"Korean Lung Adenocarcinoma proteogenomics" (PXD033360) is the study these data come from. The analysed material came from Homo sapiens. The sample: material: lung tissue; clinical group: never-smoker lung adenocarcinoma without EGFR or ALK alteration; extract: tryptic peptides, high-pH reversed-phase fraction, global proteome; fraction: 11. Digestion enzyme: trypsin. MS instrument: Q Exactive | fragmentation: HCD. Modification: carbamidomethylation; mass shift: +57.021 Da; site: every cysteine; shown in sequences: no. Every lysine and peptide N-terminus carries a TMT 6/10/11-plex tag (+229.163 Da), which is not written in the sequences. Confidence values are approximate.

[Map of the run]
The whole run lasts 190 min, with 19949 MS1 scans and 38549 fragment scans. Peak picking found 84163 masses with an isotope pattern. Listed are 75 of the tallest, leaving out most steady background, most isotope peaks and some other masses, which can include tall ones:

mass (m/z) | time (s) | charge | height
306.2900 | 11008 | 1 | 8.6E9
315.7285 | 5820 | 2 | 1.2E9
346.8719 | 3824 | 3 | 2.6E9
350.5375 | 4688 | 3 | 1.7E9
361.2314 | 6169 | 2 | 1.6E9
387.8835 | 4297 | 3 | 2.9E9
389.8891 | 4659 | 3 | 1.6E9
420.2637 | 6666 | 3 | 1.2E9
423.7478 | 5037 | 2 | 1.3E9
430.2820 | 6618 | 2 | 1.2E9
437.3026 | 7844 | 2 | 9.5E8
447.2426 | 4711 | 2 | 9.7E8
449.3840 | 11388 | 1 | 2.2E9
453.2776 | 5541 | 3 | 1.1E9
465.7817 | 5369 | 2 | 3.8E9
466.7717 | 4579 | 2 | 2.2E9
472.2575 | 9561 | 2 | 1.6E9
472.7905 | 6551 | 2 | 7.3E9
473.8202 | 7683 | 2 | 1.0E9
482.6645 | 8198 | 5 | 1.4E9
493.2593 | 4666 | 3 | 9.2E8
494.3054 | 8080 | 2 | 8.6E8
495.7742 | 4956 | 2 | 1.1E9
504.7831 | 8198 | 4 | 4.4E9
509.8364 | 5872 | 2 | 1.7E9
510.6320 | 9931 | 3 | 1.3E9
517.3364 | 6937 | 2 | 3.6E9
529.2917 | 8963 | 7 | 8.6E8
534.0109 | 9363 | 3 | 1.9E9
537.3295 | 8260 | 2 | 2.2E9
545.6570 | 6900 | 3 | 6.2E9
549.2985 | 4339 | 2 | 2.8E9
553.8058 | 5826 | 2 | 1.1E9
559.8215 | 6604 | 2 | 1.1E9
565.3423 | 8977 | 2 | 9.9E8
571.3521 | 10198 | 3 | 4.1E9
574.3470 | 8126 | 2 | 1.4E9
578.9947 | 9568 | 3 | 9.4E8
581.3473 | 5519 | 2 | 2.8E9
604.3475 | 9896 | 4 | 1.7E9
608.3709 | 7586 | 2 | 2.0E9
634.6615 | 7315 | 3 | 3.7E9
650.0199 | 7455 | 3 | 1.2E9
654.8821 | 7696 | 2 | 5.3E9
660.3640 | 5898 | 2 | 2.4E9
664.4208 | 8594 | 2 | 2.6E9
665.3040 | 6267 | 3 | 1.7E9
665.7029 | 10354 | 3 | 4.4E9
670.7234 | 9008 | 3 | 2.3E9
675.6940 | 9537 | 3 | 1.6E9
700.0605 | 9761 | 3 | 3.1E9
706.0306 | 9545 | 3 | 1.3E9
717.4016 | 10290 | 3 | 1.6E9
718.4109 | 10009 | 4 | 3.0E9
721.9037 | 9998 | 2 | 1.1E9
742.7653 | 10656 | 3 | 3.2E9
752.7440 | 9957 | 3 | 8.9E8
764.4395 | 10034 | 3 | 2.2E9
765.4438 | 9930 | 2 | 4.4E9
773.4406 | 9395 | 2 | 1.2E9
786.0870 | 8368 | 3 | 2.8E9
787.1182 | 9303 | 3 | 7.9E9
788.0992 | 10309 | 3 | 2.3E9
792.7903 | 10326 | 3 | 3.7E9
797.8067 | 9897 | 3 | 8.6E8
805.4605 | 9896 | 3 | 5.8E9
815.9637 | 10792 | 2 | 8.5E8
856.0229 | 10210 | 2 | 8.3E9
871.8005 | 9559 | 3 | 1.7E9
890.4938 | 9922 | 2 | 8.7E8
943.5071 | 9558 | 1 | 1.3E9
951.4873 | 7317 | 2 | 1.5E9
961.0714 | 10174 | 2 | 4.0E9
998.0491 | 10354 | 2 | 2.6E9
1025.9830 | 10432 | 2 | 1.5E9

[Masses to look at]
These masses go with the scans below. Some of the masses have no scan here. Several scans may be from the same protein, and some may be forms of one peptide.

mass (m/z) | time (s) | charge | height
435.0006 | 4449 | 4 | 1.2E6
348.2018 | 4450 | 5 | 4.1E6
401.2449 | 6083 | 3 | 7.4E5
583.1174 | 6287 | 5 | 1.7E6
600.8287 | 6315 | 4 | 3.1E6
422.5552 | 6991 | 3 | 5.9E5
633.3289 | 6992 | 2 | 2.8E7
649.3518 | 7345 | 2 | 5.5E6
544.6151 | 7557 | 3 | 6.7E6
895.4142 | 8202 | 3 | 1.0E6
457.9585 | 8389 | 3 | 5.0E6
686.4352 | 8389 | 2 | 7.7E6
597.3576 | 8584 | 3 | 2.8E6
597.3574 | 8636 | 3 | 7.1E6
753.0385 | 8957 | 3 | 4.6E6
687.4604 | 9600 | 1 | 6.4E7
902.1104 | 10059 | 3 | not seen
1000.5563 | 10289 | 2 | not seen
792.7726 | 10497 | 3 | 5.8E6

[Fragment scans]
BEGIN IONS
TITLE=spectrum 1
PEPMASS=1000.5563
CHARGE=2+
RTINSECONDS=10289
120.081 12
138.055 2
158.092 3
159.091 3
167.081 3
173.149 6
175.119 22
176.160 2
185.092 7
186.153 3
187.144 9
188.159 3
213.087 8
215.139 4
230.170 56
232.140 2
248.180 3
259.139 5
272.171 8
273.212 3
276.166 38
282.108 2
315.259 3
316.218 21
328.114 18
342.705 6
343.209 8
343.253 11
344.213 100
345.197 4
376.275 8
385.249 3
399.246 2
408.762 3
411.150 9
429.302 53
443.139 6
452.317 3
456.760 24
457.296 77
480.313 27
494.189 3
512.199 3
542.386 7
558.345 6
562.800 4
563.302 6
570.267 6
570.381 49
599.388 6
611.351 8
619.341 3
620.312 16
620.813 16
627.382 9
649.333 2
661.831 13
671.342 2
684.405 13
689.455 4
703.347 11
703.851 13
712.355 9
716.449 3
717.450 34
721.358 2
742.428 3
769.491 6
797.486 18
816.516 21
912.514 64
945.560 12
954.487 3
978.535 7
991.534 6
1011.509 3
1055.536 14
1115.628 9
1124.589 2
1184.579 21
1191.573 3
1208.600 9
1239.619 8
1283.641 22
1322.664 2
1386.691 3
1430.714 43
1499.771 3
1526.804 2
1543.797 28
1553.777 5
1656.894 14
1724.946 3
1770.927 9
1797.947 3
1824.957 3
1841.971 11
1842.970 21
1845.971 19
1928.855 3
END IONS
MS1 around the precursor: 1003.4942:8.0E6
Peptide: NIIFVETSFTTLETR [fairly confident]
Fragment annotation:
120.08 → immonium F
158.09 → y1-17
175.12 → y1
187.14 → int. TL-28
215.14 → int. TL
230.17 → tag ion
259.14 → y2-17
276.17 → y2
316.22 → a1
344.21 → b1
429.30 → a2
457.30 → b2
542.39 → a3
570.38 → b3
619.34 → y5
689.46 → a4
717.45 → b4
816.52 → b5
945.56 → b6
954.49 → y8
991.53 → prec-18(2+)
1055.54 → y9
1115.63 → b8-18
1184.58 → y10
1283.64 → y11
1430.71 → y12
1543.80 → y13
1656.89 → y14

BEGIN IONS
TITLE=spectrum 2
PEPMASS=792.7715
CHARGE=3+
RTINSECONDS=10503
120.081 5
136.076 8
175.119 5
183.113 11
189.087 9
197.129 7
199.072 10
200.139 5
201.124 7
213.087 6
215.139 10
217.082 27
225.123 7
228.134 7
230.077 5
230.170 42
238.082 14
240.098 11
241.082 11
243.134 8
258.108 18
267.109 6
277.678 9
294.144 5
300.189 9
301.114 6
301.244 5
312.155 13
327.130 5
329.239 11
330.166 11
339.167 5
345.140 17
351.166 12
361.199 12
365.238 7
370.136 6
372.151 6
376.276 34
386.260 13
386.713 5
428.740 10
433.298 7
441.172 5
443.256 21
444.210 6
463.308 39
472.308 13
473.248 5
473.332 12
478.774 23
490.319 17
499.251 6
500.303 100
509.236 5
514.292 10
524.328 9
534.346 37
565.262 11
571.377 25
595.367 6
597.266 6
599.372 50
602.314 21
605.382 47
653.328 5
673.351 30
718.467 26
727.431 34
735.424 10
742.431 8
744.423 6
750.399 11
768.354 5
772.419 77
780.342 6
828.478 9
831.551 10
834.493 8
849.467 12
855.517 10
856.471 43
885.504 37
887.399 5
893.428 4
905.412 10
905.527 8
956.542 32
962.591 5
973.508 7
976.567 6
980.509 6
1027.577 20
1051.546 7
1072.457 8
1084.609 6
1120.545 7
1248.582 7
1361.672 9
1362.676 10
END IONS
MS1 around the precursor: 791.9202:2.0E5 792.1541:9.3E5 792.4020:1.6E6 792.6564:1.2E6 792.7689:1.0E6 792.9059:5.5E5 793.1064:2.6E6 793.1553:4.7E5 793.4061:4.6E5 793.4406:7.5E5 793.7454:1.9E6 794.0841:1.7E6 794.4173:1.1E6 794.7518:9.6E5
Peptide: WADAVIAAGGDGTMLLAASK [confident]
Fragment annotation:
230.08 → int. GGD
230.17 → tag ion
258.11 → int. ADA
301.11 → int. AGGD
376.28 → y1
463.31 → y2
534.35 → y3
602.31 → b3
605.38 → y4
673.35 → b4
718.47 → y5
744.42 → a5
772.42 → b5
831.55 → y6
885.50 → b6
956.54 → b7
962.59 → y7
1027.58 → b8
1084.61 → b9
Apparently also in the isolation window: ALASYVAACQAAGVVIEDWR, 3+, precursor 793.75. Ions: y1 175.12, y2 361.20, b5 735.42, b6 834.49, b7 905.53, y8 973.51, b8 976.57

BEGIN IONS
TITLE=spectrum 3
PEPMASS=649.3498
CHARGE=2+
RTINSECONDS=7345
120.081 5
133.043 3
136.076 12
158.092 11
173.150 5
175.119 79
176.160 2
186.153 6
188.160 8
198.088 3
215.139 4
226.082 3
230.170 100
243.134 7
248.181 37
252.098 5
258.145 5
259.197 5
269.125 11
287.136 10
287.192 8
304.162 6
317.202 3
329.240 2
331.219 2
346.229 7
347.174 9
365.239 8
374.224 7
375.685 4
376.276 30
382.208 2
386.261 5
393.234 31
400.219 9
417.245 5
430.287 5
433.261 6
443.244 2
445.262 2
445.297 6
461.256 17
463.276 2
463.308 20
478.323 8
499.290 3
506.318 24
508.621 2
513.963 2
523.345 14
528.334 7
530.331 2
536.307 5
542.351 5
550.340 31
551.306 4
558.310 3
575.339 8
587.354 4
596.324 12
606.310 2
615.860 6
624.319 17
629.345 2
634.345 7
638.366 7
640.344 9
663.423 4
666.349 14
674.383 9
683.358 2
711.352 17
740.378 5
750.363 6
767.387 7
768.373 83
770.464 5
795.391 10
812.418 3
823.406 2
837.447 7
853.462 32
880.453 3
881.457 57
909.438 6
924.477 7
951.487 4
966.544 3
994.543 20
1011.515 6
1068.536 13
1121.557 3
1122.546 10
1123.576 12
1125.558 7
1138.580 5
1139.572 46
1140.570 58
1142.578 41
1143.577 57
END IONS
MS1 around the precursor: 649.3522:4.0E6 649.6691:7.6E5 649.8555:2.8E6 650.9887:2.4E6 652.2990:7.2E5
Peptide: GSSYSGLLER [confident]
Fragment annotation:
136.08 → immonium Y
158.09 → y1-17
175.12 → y1
230.17 → tag ion
258.15 → int. SGL
259.20 → a1
287.14 → y2-17
287.19 → b1
304.16 → y2
346.23 → a2
374.22 → b2
400.22 → y3-17
417.25 → y3
433.26 → a3
443.24 → b3-18
461.26 → b3
530.33 → y4
587.35 → y5
596.32 → a4
606.31 → b4-18
624.32 → b4
640.34 → prec-18(2+)
674.38 → y6
683.36 → a5
711.35 → b5
740.38 → a6
750.36 → b6-18
768.37 → b6
837.45 → y7
853.46 → a7
881.46 → b7
924.48 → y8
966.54 → a8
994.54 → b8
1011.52 → y9
1123.58 → b9

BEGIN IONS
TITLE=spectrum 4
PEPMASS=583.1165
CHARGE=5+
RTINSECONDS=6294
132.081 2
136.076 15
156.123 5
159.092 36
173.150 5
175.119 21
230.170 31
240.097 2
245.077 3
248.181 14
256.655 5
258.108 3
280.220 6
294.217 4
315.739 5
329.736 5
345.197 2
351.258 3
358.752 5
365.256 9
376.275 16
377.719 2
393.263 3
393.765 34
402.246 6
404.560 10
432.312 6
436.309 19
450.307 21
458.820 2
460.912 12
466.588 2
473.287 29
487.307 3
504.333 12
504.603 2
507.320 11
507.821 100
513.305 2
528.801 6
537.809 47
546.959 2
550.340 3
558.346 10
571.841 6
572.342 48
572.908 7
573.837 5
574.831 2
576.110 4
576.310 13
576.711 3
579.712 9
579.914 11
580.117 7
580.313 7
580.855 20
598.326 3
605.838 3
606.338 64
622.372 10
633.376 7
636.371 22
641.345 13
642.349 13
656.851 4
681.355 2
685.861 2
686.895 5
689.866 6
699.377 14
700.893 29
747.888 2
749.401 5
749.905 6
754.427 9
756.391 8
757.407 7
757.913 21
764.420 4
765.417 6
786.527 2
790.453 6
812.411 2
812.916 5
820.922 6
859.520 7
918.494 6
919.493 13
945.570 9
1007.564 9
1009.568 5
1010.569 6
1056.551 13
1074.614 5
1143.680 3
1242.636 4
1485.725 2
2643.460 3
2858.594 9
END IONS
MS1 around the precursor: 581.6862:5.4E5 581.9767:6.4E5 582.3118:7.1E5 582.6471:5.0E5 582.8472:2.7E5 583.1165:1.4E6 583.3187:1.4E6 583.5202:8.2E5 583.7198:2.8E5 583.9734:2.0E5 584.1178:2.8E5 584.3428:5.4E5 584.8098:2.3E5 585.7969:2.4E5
Peptide: KAAGIDEQENWHEGKENIR [confident]
Fragment annotation:
159.09 → immonium W
175.12 → y1
230.17 → tag ion
240.10 → int. EQ-18
245.08 → int. DE
258.11 → int. EQ
294.22 → b1(2+)
329.74 → b2(2+)
365.26 → b3(2+)
393.77 → b4(2+)
402.25 → y3
404.56 → y8(3+)
450.31 → b5(2+)
466.59 → y9(3+)
473.29 → y6(2+)
487.31 → int. KE
504.60 → y10(3+)
507.82 → b6(2+)
528.80 → y7-18(2+)
537.81 → y7(2+)
572.34 → b7(2+)
579.71 → prec-17(5+)
579.91 → prec-17(5+) isotope
580.12 → prec-17(5+) 2nd isotope
580.31 → prec-17(5+) 3rd isotope
606.34 → y8(2+)
636.37 → b8(2+)
699.38 → y9(2+)
700.89 → b9(2+)
747.89 → y10-17(2+)
749.40 → b10-17(2+)
749.91 → b10-17(2+) isotope
757.91 → b10(2+)
786.53 → b4
812.41 → y11-17(2+)
820.92 → y11(2+)
945.57 → y6
1074.61 → y7
1143.68 → b7

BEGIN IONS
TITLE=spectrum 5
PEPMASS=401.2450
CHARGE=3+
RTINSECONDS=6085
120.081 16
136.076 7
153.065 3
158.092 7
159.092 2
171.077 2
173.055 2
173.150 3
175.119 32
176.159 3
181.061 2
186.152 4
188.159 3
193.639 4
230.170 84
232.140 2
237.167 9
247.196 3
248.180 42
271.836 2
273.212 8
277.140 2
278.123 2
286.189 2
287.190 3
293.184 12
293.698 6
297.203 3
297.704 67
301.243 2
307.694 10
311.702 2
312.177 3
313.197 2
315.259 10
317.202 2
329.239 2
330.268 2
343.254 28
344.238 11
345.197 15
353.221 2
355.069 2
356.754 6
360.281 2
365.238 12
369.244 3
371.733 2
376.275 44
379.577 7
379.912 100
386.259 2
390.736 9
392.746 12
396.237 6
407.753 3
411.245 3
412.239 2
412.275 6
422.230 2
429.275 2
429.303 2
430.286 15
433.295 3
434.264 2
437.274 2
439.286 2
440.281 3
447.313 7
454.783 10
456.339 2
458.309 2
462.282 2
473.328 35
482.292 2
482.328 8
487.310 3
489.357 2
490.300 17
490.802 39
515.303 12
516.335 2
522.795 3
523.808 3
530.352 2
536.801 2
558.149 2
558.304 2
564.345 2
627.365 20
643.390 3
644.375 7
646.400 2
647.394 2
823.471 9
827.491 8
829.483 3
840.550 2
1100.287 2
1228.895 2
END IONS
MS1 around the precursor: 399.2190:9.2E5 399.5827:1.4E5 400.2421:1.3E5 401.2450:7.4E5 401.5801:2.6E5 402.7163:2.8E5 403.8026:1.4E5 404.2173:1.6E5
Peptide: unidentified

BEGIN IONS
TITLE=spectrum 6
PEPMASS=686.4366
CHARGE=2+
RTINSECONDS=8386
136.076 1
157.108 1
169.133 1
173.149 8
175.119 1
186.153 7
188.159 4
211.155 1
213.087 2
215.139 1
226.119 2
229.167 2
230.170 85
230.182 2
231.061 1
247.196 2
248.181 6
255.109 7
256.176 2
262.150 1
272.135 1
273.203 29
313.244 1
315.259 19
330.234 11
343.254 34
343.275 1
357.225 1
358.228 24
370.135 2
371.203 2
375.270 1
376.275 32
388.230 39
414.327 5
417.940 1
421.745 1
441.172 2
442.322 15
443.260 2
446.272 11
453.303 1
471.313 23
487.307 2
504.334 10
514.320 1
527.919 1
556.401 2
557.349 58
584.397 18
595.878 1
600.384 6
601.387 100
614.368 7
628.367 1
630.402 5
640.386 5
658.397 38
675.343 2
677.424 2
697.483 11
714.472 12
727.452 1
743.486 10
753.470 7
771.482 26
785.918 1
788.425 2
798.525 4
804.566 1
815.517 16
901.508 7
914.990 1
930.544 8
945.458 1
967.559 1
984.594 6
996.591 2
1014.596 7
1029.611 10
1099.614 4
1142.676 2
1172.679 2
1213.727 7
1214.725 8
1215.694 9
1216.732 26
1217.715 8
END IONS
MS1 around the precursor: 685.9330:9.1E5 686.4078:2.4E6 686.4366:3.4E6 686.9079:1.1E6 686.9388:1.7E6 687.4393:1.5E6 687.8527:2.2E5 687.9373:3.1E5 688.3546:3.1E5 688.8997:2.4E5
Peptide: LVDTLPQK [confident]
Fragment annotation:
215.14 → int. TL
226.12 → int. PQ
230.17 → tag ion
315.26 → a1
343.25 → b1
376.28 → y1
414.33 → a2
442.32 → b2
487.31 → y2-17
504.33 → y2
557.35 → b3
601.39 → y3
630.40 → a4
640.39 → b4-18
658.40 → b4
677.42 → prec-18(2+)
714.47 → y4
743.49 → a5
753.47 → b5-18
771.48 → b5
815.52 → y5
930.54 → y6
996.59 → b7
1029.61 → y7

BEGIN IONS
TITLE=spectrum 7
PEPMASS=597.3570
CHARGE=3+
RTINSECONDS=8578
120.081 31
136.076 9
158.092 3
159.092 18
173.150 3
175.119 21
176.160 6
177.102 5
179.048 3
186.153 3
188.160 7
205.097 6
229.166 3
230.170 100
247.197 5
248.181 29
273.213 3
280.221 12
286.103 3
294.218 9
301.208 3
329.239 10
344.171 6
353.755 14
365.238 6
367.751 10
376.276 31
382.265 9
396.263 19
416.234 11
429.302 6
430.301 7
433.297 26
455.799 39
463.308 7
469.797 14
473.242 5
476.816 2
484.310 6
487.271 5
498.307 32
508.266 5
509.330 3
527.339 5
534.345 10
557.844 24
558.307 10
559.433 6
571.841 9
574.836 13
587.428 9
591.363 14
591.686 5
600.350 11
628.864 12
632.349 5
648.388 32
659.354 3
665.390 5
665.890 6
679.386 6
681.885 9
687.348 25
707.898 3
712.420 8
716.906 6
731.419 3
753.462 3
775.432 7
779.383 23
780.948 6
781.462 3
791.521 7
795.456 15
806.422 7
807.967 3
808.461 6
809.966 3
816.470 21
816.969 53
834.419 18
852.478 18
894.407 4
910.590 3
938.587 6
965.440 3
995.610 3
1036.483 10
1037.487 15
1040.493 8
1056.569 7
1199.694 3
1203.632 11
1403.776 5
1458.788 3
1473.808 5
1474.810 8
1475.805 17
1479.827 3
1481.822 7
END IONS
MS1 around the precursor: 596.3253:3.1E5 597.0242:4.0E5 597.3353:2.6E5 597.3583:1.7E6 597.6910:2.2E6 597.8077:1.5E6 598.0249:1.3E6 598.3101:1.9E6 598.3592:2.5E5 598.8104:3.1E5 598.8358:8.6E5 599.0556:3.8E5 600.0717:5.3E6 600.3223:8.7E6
Peptide: KFGFGFGGTGK [confident]
Fragment annotation:
120.08 → immonium F
230.17 → tag ion
294.22 → b1(2+)
367.75 → b2(2+)
376.28 → y1
396.26 → b3(2+)
433.30 → y2
469.80 → b4(2+)
498.31 → b5(2+)
534.35 → y3
559.43 → a1
571.84 → b6(2+)
587.43 → b1
591.36 → y4
591.69 → prec-17(3+)
600.35 → b7(2+)
628.86 → b8(2+)
648.39 → y5
679.39 → b9(2+)
707.90 → b10(2+)
791.52 → b3
795.46 → y6
852.48 → y7
910.59 → a4
938.59 → b4
995.61 → b5
1056.57 → y9
1199.69 → b7
1203.63 → y10

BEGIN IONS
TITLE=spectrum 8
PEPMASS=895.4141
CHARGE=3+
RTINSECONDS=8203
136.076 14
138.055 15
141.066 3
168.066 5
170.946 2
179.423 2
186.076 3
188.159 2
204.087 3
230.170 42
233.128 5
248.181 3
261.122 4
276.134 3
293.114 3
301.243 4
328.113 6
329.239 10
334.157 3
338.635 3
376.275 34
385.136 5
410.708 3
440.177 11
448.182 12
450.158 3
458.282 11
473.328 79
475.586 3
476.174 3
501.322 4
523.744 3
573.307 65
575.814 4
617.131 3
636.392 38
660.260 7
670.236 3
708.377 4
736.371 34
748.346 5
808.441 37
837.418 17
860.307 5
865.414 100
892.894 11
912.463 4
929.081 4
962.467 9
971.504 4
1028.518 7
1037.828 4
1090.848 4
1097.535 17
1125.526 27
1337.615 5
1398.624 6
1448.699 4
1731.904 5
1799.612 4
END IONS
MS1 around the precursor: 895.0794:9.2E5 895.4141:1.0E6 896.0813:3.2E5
Peptide: VEDYEPYPDDGM[Oxidation]GYGDYPK [fairly confident]
Fragment annotation:
136.08 → immonium Y
230.17 → tag ion
233.13 → int. PY-28
261.12 → int. PY
293.11 → int. YE
301.24 → a1
328.11 → int. PDD
329.24 → b1
376.28 → y1
385.14 → int. PDDG
458.28 → b2
473.33 → y2
573.31 → b3
636.39 → y3
708.38 → a4
736.37 → b4
808.44 → y5
837.42 → a5
865.41 → b5
962.47 → b6
971.50 → y6
1028.52 → y7
1097.54 → a7
1125.53 → b7
1337.62 → b9

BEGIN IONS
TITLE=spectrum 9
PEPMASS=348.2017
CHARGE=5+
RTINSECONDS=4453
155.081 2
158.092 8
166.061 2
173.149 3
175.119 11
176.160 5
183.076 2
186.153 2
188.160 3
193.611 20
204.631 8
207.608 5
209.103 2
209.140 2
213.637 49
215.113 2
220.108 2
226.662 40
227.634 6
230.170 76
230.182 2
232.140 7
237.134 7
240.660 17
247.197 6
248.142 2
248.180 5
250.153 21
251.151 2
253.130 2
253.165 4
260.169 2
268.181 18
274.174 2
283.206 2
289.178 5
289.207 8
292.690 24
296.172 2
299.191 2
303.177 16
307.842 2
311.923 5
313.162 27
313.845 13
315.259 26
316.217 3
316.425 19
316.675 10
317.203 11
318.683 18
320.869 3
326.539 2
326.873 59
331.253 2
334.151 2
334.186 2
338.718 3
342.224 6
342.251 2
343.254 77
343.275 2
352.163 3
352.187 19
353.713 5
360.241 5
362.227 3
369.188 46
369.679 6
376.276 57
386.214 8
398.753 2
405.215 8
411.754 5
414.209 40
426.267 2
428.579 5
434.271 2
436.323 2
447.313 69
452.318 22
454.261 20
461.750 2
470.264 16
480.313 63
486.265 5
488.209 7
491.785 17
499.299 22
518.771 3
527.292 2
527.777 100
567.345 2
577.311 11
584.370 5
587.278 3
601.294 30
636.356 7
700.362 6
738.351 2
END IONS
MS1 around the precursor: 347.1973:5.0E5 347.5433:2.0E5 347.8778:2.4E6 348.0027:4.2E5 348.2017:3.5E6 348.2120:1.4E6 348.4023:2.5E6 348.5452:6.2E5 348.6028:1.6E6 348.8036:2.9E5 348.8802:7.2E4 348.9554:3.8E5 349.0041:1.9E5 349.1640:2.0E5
Peptide: SHIRTDDVHAK [confident]
Fragment annotation:
227.63 → b2(2+)
230.17 → tag ion
289.21 → a1
292.69 → y3(2+)
313.85 → b6(3+)
317.20 → b1
342.22 → y4(2+)
352.16 → int. DVH
352.19 → b7(3+)
353.71 → b4-17(2+)
362.23 → b4(2+)
376.28 → y1
426.27 → a2
428.58 → y9(3+)
447.31 → y2
454.26 → b2
461.75 → b6-17(2+)
470.26 → b6(2+)
486.27 → int. IRTD
488.21 → int. RTDD
518.77 → b7-18(2+)
527.78 → b7(2+)
567.35 → b3
577.31 → b8(2+)
584.37 → y3

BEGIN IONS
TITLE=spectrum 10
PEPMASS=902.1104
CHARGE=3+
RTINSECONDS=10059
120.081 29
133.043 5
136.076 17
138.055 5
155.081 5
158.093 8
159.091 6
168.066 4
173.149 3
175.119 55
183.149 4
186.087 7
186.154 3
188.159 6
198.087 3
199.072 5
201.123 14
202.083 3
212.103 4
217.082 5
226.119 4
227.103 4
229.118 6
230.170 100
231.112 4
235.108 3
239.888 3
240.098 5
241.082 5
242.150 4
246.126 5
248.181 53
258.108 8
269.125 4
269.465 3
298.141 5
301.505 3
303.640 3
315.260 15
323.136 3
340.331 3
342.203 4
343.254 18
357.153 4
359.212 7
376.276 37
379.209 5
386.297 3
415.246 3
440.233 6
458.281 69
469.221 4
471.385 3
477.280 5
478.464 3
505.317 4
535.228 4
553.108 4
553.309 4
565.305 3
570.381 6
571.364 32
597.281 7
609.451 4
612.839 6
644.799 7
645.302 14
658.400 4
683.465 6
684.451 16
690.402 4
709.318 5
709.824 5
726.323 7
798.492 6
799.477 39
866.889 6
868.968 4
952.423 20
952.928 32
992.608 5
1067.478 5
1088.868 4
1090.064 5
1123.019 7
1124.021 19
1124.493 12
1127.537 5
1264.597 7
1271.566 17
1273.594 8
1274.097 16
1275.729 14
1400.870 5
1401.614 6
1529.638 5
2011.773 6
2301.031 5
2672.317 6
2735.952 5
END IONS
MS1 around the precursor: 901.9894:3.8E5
Peptide: LDILDTAGQEEFGAMREQYMR via the M+2 peak [confident]
Fragment annotation:
120.08 → immonium F
136.08 → immonium Y
158.09 → y1-17
175.12 → y1
230.17 → tag ion
315.26 → a1
342.20 → int. DIL
343.25 → b1
458.28 → b2
469.22 → y3
571.36 → b3
597.28 → y4
644.80 → y10(2+)
645.30 → y10(2+) isotope
684.45 → b4
709.32 → y11(2+)
709.82 → y11(2+) isotope
726.32 → y5
799.48 → b5
952.42 → y16(2+)
952.93 → y16(2+) isotope
1067.48 → y8-17
1123.02 → y19(2+)
1124.49 → y9-17
1264.60 → b20(2+)
1271.57 → y10-17
1529.64 → y12-17

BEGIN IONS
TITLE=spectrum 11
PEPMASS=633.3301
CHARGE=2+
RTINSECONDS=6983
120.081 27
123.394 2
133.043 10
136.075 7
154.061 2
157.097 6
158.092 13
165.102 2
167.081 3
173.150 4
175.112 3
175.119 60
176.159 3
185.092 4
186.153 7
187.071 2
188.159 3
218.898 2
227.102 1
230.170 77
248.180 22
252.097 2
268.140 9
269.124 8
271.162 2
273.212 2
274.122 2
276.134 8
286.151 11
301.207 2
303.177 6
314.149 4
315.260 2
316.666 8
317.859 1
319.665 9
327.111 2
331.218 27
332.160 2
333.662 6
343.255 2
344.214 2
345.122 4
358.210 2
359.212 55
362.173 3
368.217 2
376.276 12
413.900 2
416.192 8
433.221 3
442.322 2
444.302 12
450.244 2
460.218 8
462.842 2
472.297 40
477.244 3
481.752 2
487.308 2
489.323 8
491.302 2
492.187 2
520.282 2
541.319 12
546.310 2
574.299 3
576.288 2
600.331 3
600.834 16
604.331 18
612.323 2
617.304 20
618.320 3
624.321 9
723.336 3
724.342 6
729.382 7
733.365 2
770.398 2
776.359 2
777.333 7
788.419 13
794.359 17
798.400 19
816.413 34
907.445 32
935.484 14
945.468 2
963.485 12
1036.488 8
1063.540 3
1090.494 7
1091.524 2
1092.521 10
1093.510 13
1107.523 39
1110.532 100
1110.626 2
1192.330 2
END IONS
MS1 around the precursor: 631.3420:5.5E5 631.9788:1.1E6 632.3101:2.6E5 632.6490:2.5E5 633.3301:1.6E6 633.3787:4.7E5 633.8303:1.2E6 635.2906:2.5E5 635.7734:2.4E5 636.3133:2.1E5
Peptide: EICPSFQR [confident]
Fragment annotation:
120.08 → immonium F
133.04 → immonium C(cam)
157.10 → int. PS-28
158.09 → y1-17
167.08 → int. PS-18
175.12 → y1
185.09 → int. PS
230.17 → tag ion
274.12 → int. IC
276.13 → int. FQ
286.15 → y2-17
303.18 → y2
314.15 → int. PSF-18
327.11 → int. CPS-18
331.22 → a1
332.16 → int. PSF
345.12 → int. CPS
359.21 → b1
433.22 → y3-17
444.30 → a2
450.24 → y3
460.22 → int. PSFQ
472.30 → b2
492.19 → int. CPSF
604.33 → a3
617.30 → y5-17
624.32 → prec-18(2+)
729.38 → b4
776.36 → y6-18
777.33 → y6-17
788.42 → a5
794.36 → y6
798.40 → b5-18
816.41 → b5
907.45 → y7
935.48 → a6
945.47 → b6-18
963.49 → b6

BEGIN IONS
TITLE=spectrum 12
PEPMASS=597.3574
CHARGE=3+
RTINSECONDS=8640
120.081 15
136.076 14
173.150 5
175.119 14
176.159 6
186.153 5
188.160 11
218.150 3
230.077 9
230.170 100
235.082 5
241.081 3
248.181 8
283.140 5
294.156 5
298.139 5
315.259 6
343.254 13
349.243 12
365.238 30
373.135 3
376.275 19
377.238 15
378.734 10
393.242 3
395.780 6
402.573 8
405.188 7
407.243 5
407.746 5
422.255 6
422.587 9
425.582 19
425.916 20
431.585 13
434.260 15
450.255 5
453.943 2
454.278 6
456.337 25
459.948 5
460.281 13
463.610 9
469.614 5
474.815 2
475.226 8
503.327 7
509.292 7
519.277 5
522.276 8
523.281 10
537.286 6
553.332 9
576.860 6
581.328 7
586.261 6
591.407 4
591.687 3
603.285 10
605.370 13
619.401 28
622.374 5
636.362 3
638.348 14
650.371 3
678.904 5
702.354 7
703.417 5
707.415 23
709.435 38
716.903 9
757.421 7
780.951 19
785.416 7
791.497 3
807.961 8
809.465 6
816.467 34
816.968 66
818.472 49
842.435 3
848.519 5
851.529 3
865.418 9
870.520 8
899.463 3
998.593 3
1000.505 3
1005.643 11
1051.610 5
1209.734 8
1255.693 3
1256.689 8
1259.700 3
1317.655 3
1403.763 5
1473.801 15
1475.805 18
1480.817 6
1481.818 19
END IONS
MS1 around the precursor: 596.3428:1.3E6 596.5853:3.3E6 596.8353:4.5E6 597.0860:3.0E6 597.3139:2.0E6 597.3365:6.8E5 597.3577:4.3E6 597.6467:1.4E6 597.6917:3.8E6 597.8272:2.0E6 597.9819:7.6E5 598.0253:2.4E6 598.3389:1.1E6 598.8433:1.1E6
Peptide: FGFGFGGTGKK [confident]
Fragment annotation:
120.08 → immonium F
230.17 → tag ion
349.24 → a1
376.28 → y1
377.24 → b1
395.78 → y3(2+)
434.26 → b2
474.82 → y5(2+)
503.33 → y6(2+)
553.33 → a3
576.86 → y7(2+)
581.33 → b3
591.69 → prec-17(3+)
605.37 → y8(2+)
638.35 → b4
678.90 → y9(2+)
707.42 → y10(2+)
757.42 → a5
785.42 → b5
842.44 → b6
899.46 → b7
1000.51 → b8
1005.64 → y6
1209.73 → y8

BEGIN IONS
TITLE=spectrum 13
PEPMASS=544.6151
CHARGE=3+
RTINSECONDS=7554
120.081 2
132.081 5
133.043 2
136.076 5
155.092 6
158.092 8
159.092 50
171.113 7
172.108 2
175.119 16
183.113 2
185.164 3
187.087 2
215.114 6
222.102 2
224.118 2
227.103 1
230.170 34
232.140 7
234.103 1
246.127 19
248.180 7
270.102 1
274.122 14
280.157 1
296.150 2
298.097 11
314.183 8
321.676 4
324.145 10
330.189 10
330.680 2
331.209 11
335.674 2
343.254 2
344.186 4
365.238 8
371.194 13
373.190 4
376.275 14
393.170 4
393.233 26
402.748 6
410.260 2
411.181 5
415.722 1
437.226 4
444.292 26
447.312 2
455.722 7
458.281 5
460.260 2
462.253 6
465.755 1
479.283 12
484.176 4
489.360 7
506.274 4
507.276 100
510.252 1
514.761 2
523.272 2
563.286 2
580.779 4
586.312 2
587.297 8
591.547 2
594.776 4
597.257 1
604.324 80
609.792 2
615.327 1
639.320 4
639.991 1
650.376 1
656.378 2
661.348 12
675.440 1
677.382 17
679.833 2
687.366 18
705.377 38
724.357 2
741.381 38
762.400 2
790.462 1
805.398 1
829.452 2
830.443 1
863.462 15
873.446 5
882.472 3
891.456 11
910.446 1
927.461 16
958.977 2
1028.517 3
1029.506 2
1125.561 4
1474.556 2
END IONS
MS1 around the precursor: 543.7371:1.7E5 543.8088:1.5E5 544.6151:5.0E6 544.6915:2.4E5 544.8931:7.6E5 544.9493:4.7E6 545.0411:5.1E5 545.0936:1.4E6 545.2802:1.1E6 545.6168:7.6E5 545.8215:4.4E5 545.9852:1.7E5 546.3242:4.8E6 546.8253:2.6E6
Peptide: YNPTWHCIVGR [confident]
Fragment annotation:
133.04 → immonium C(cam)
136.08 → immonium Y
158.09 → y1-17
159.09 → immonium W
175.12 → y1
215.11 → y2-17
230.17 → tag ion
232.14 → y2
246.13 → int. CI-28
270.10 → int. HC-28
274.12 → int. CI
296.15 → int. WH-28
298.10 → int. HC
314.18 → y3-17
324.15 → int. WH
331.21 → y3
365.24 → a1
371.19 → y6(2+)
373.19 → int. CIV
393.23 → b1
411.18 → int. HCI
444.29 → y4
455.72 → y7-17(2+)
479.28 → a2
484.18 → int. WHC
507.28 → b2
510.25 → int. HCIV
514.76 → b6(2+)
563.29 → y9(2+)
586.31 → b3-18
587.30 → b3-17
594.78 → b7(2+)
597.26 → int. WHCI
604.32 → b3
677.38 → a4
687.37 → b4-18
705.38 → b4
724.36 → y6-17
741.38 → y6
863.46 → a5
873.45 → b5-18
891.46 → b5
927.46 → y7
1028.52 → b6
1125.56 → y9

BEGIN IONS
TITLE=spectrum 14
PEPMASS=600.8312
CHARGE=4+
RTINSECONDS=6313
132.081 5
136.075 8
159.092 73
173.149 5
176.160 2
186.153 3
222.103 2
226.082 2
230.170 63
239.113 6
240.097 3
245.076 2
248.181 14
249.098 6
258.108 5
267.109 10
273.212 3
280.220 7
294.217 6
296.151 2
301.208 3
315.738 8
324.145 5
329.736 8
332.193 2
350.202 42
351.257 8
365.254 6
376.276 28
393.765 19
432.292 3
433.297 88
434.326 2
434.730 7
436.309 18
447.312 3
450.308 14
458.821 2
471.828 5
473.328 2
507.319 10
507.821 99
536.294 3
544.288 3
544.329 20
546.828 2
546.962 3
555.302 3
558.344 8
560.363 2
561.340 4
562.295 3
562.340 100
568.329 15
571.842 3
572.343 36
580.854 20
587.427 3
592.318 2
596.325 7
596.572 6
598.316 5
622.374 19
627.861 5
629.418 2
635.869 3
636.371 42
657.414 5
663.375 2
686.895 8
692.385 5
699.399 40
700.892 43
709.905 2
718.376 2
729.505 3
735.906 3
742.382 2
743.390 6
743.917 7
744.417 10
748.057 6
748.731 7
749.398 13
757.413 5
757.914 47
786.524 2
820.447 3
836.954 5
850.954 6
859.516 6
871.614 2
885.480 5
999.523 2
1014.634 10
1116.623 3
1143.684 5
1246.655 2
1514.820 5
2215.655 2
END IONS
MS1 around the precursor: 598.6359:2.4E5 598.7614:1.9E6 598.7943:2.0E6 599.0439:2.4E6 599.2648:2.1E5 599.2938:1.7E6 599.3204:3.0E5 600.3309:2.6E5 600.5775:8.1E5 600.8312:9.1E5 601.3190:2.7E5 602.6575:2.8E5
Peptide: KAAGIDEQENWHEGK via the M+1 peak [confident]
Fragment annotation:
159.09 → immonium W
230.17 → tag ion
239.11 → int. HE-28
240.10 → int. EQ-18
245.08 → int. DE
249.10 → int. HE-18
258.11 → int. EQ
267.11 → int. HE
294.22 → b1(2+)
296.15 → int. WH-28
324.15 → int. WH
329.74 → b2(2+)
350.20 → y4(2+)
365.25 → b3(2+)
376.28 → y1
393.77 → b4(2+)
433.30 → y2
434.73 → y5-17(2+)
450.31 → b5(2+)
507.82 → b6(2+)
544.33 → y3-18
562.34 → y3
572.34 → b7(2+)
587.43 → b1
596.33 → prec-17(4+)
596.57 → prec-17(4+) isotope
627.86 → b8-17(2+)
636.37 → b8(2+)
692.39 → b9-17(2+)
699.40 → y4
700.89 → b9(2+)
729.51 → b3
749.40 → b10-17(2+)
757.91 → b10(2+)
786.52 → b4
850.95 → b11(2+)
885.48 → y5
999.52 → y6
1014.63 → b6
1143.68 → b7
1514.82 → b10

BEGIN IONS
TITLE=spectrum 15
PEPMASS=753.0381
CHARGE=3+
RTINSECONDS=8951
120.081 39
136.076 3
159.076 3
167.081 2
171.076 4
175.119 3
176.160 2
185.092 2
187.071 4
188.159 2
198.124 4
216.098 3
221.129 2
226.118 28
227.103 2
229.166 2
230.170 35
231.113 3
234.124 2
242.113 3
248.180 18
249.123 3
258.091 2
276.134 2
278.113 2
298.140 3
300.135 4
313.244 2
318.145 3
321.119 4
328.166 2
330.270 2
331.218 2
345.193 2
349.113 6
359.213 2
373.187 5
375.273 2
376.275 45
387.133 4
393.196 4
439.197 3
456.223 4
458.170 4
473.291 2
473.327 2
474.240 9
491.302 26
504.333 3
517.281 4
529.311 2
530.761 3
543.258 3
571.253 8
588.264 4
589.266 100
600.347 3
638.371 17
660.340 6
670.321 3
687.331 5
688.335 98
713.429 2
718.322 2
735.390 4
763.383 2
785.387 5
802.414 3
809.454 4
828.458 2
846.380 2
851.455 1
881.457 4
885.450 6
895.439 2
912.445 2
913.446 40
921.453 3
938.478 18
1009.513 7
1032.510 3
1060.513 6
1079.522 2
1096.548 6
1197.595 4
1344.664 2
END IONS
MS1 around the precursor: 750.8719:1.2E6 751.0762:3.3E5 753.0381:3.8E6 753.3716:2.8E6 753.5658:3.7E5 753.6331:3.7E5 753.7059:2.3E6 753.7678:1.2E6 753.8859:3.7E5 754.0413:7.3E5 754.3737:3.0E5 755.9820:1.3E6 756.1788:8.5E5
Peptide: EDDVPQFTSAGENFDK [confident]
Fragment annotation:
120.08 → immonium F
159.08 → int. SA
187.07 → int. GE
198.12 → int. PQ-28
216.10 → int. SAG
221.13 → int. FT-28
226.12 → int. PQ
230.17 → tag ion
231.11 → int. FT-18
249.12 → int. FT
276.13 → int. QF
331.22 → a1
359.21 → b1
373.19 → int. PQF
376.28 → y1
473.29 → y2-18
474.24 → b2
491.30 → y2
571.25 → b3-18
589.27 → b3
638.37 → y3
660.34 → a4
670.32 → b4-18
688.34 → b4
735.39 → y4-17
785.39 → b5
881.46 → y5
885.45 → a6
895.44 → b6-18
913.45 → b6
921.45 → y6-17
938.48 → y6
1009.51 → y7
1060.51 → b7
1079.52 → y8-17
1096.55 → y8
1197.60 → y9
1344.66 → y10

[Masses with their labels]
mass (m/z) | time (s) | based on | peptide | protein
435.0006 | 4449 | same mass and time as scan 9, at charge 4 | SHIRTDDVHAK | DDX1
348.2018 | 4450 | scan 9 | SHIRTDDVHAK | DDX1
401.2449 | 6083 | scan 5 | unknown | -
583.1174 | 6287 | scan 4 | KAAGIDEQENWHEGKENIR | LAP3
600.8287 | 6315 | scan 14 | KAAGIDEQENWHEGK via the M+1 peak | LAP3
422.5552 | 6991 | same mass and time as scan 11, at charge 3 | EICPSFQR | SCGB1A1
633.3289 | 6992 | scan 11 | EICPSFQR | SCGB1A1
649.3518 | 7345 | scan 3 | GSSYSGLLER | NADK2
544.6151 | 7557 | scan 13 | YNPTWHCIVGR | DYNLL1 (or a close relative)
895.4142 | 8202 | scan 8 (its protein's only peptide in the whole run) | VEDYEPYPDDGM[Oxidation]GYGDYPK | NDUFB8 (rests on one peptide)
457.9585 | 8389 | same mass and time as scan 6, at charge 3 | LVDTLPQK | SCGB1A1
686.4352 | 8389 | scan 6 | LVDTLPQK | SCGB1A1
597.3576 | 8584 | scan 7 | KFGFGFGGTGK | DDX1
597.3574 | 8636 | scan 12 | FGFGFGGTGKK | DDX1
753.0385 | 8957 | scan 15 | EDDVPQFTSAGENFDK | LAP3
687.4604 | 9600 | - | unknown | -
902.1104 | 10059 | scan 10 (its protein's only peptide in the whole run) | LDILDTAGQEEFGAMREQYMR via the M+2 peak | RRAS2 (or a close relative) (rests on one peptide)
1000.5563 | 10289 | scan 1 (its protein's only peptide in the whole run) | NIIFVETSFTTLETR | CPN2 (rests on one peptide)
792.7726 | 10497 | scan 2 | WADAVIAAGGDGTMLLAASK | NADK2

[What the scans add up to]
- Scans 2 and 3: 2 peptides of NAD kinase 2, mitochondrial (NADK2, Q4G0N4). These scans cover residues 105-114 and 151-170 of its 442 residues.
- Scans 4, 14 and 15: 3 peptides of Cytosol aminopeptidase (LAP3, P28838). These scans cover residues 46-61 and 104-122 of its 519 residues.
- Scans 6 and 11: 2 peptides of Uteroglobin (SCGB1A1, P11684). These scans cover residues 22-29 and 65-72 of its 91 residues.
- Scans 7, 9 and 12: 3 peptides of ATP-dependent RNA helicase DDX1 (DDX1, Q92499). These scans cover residues 162-173 and 462-472 of its 740 residues.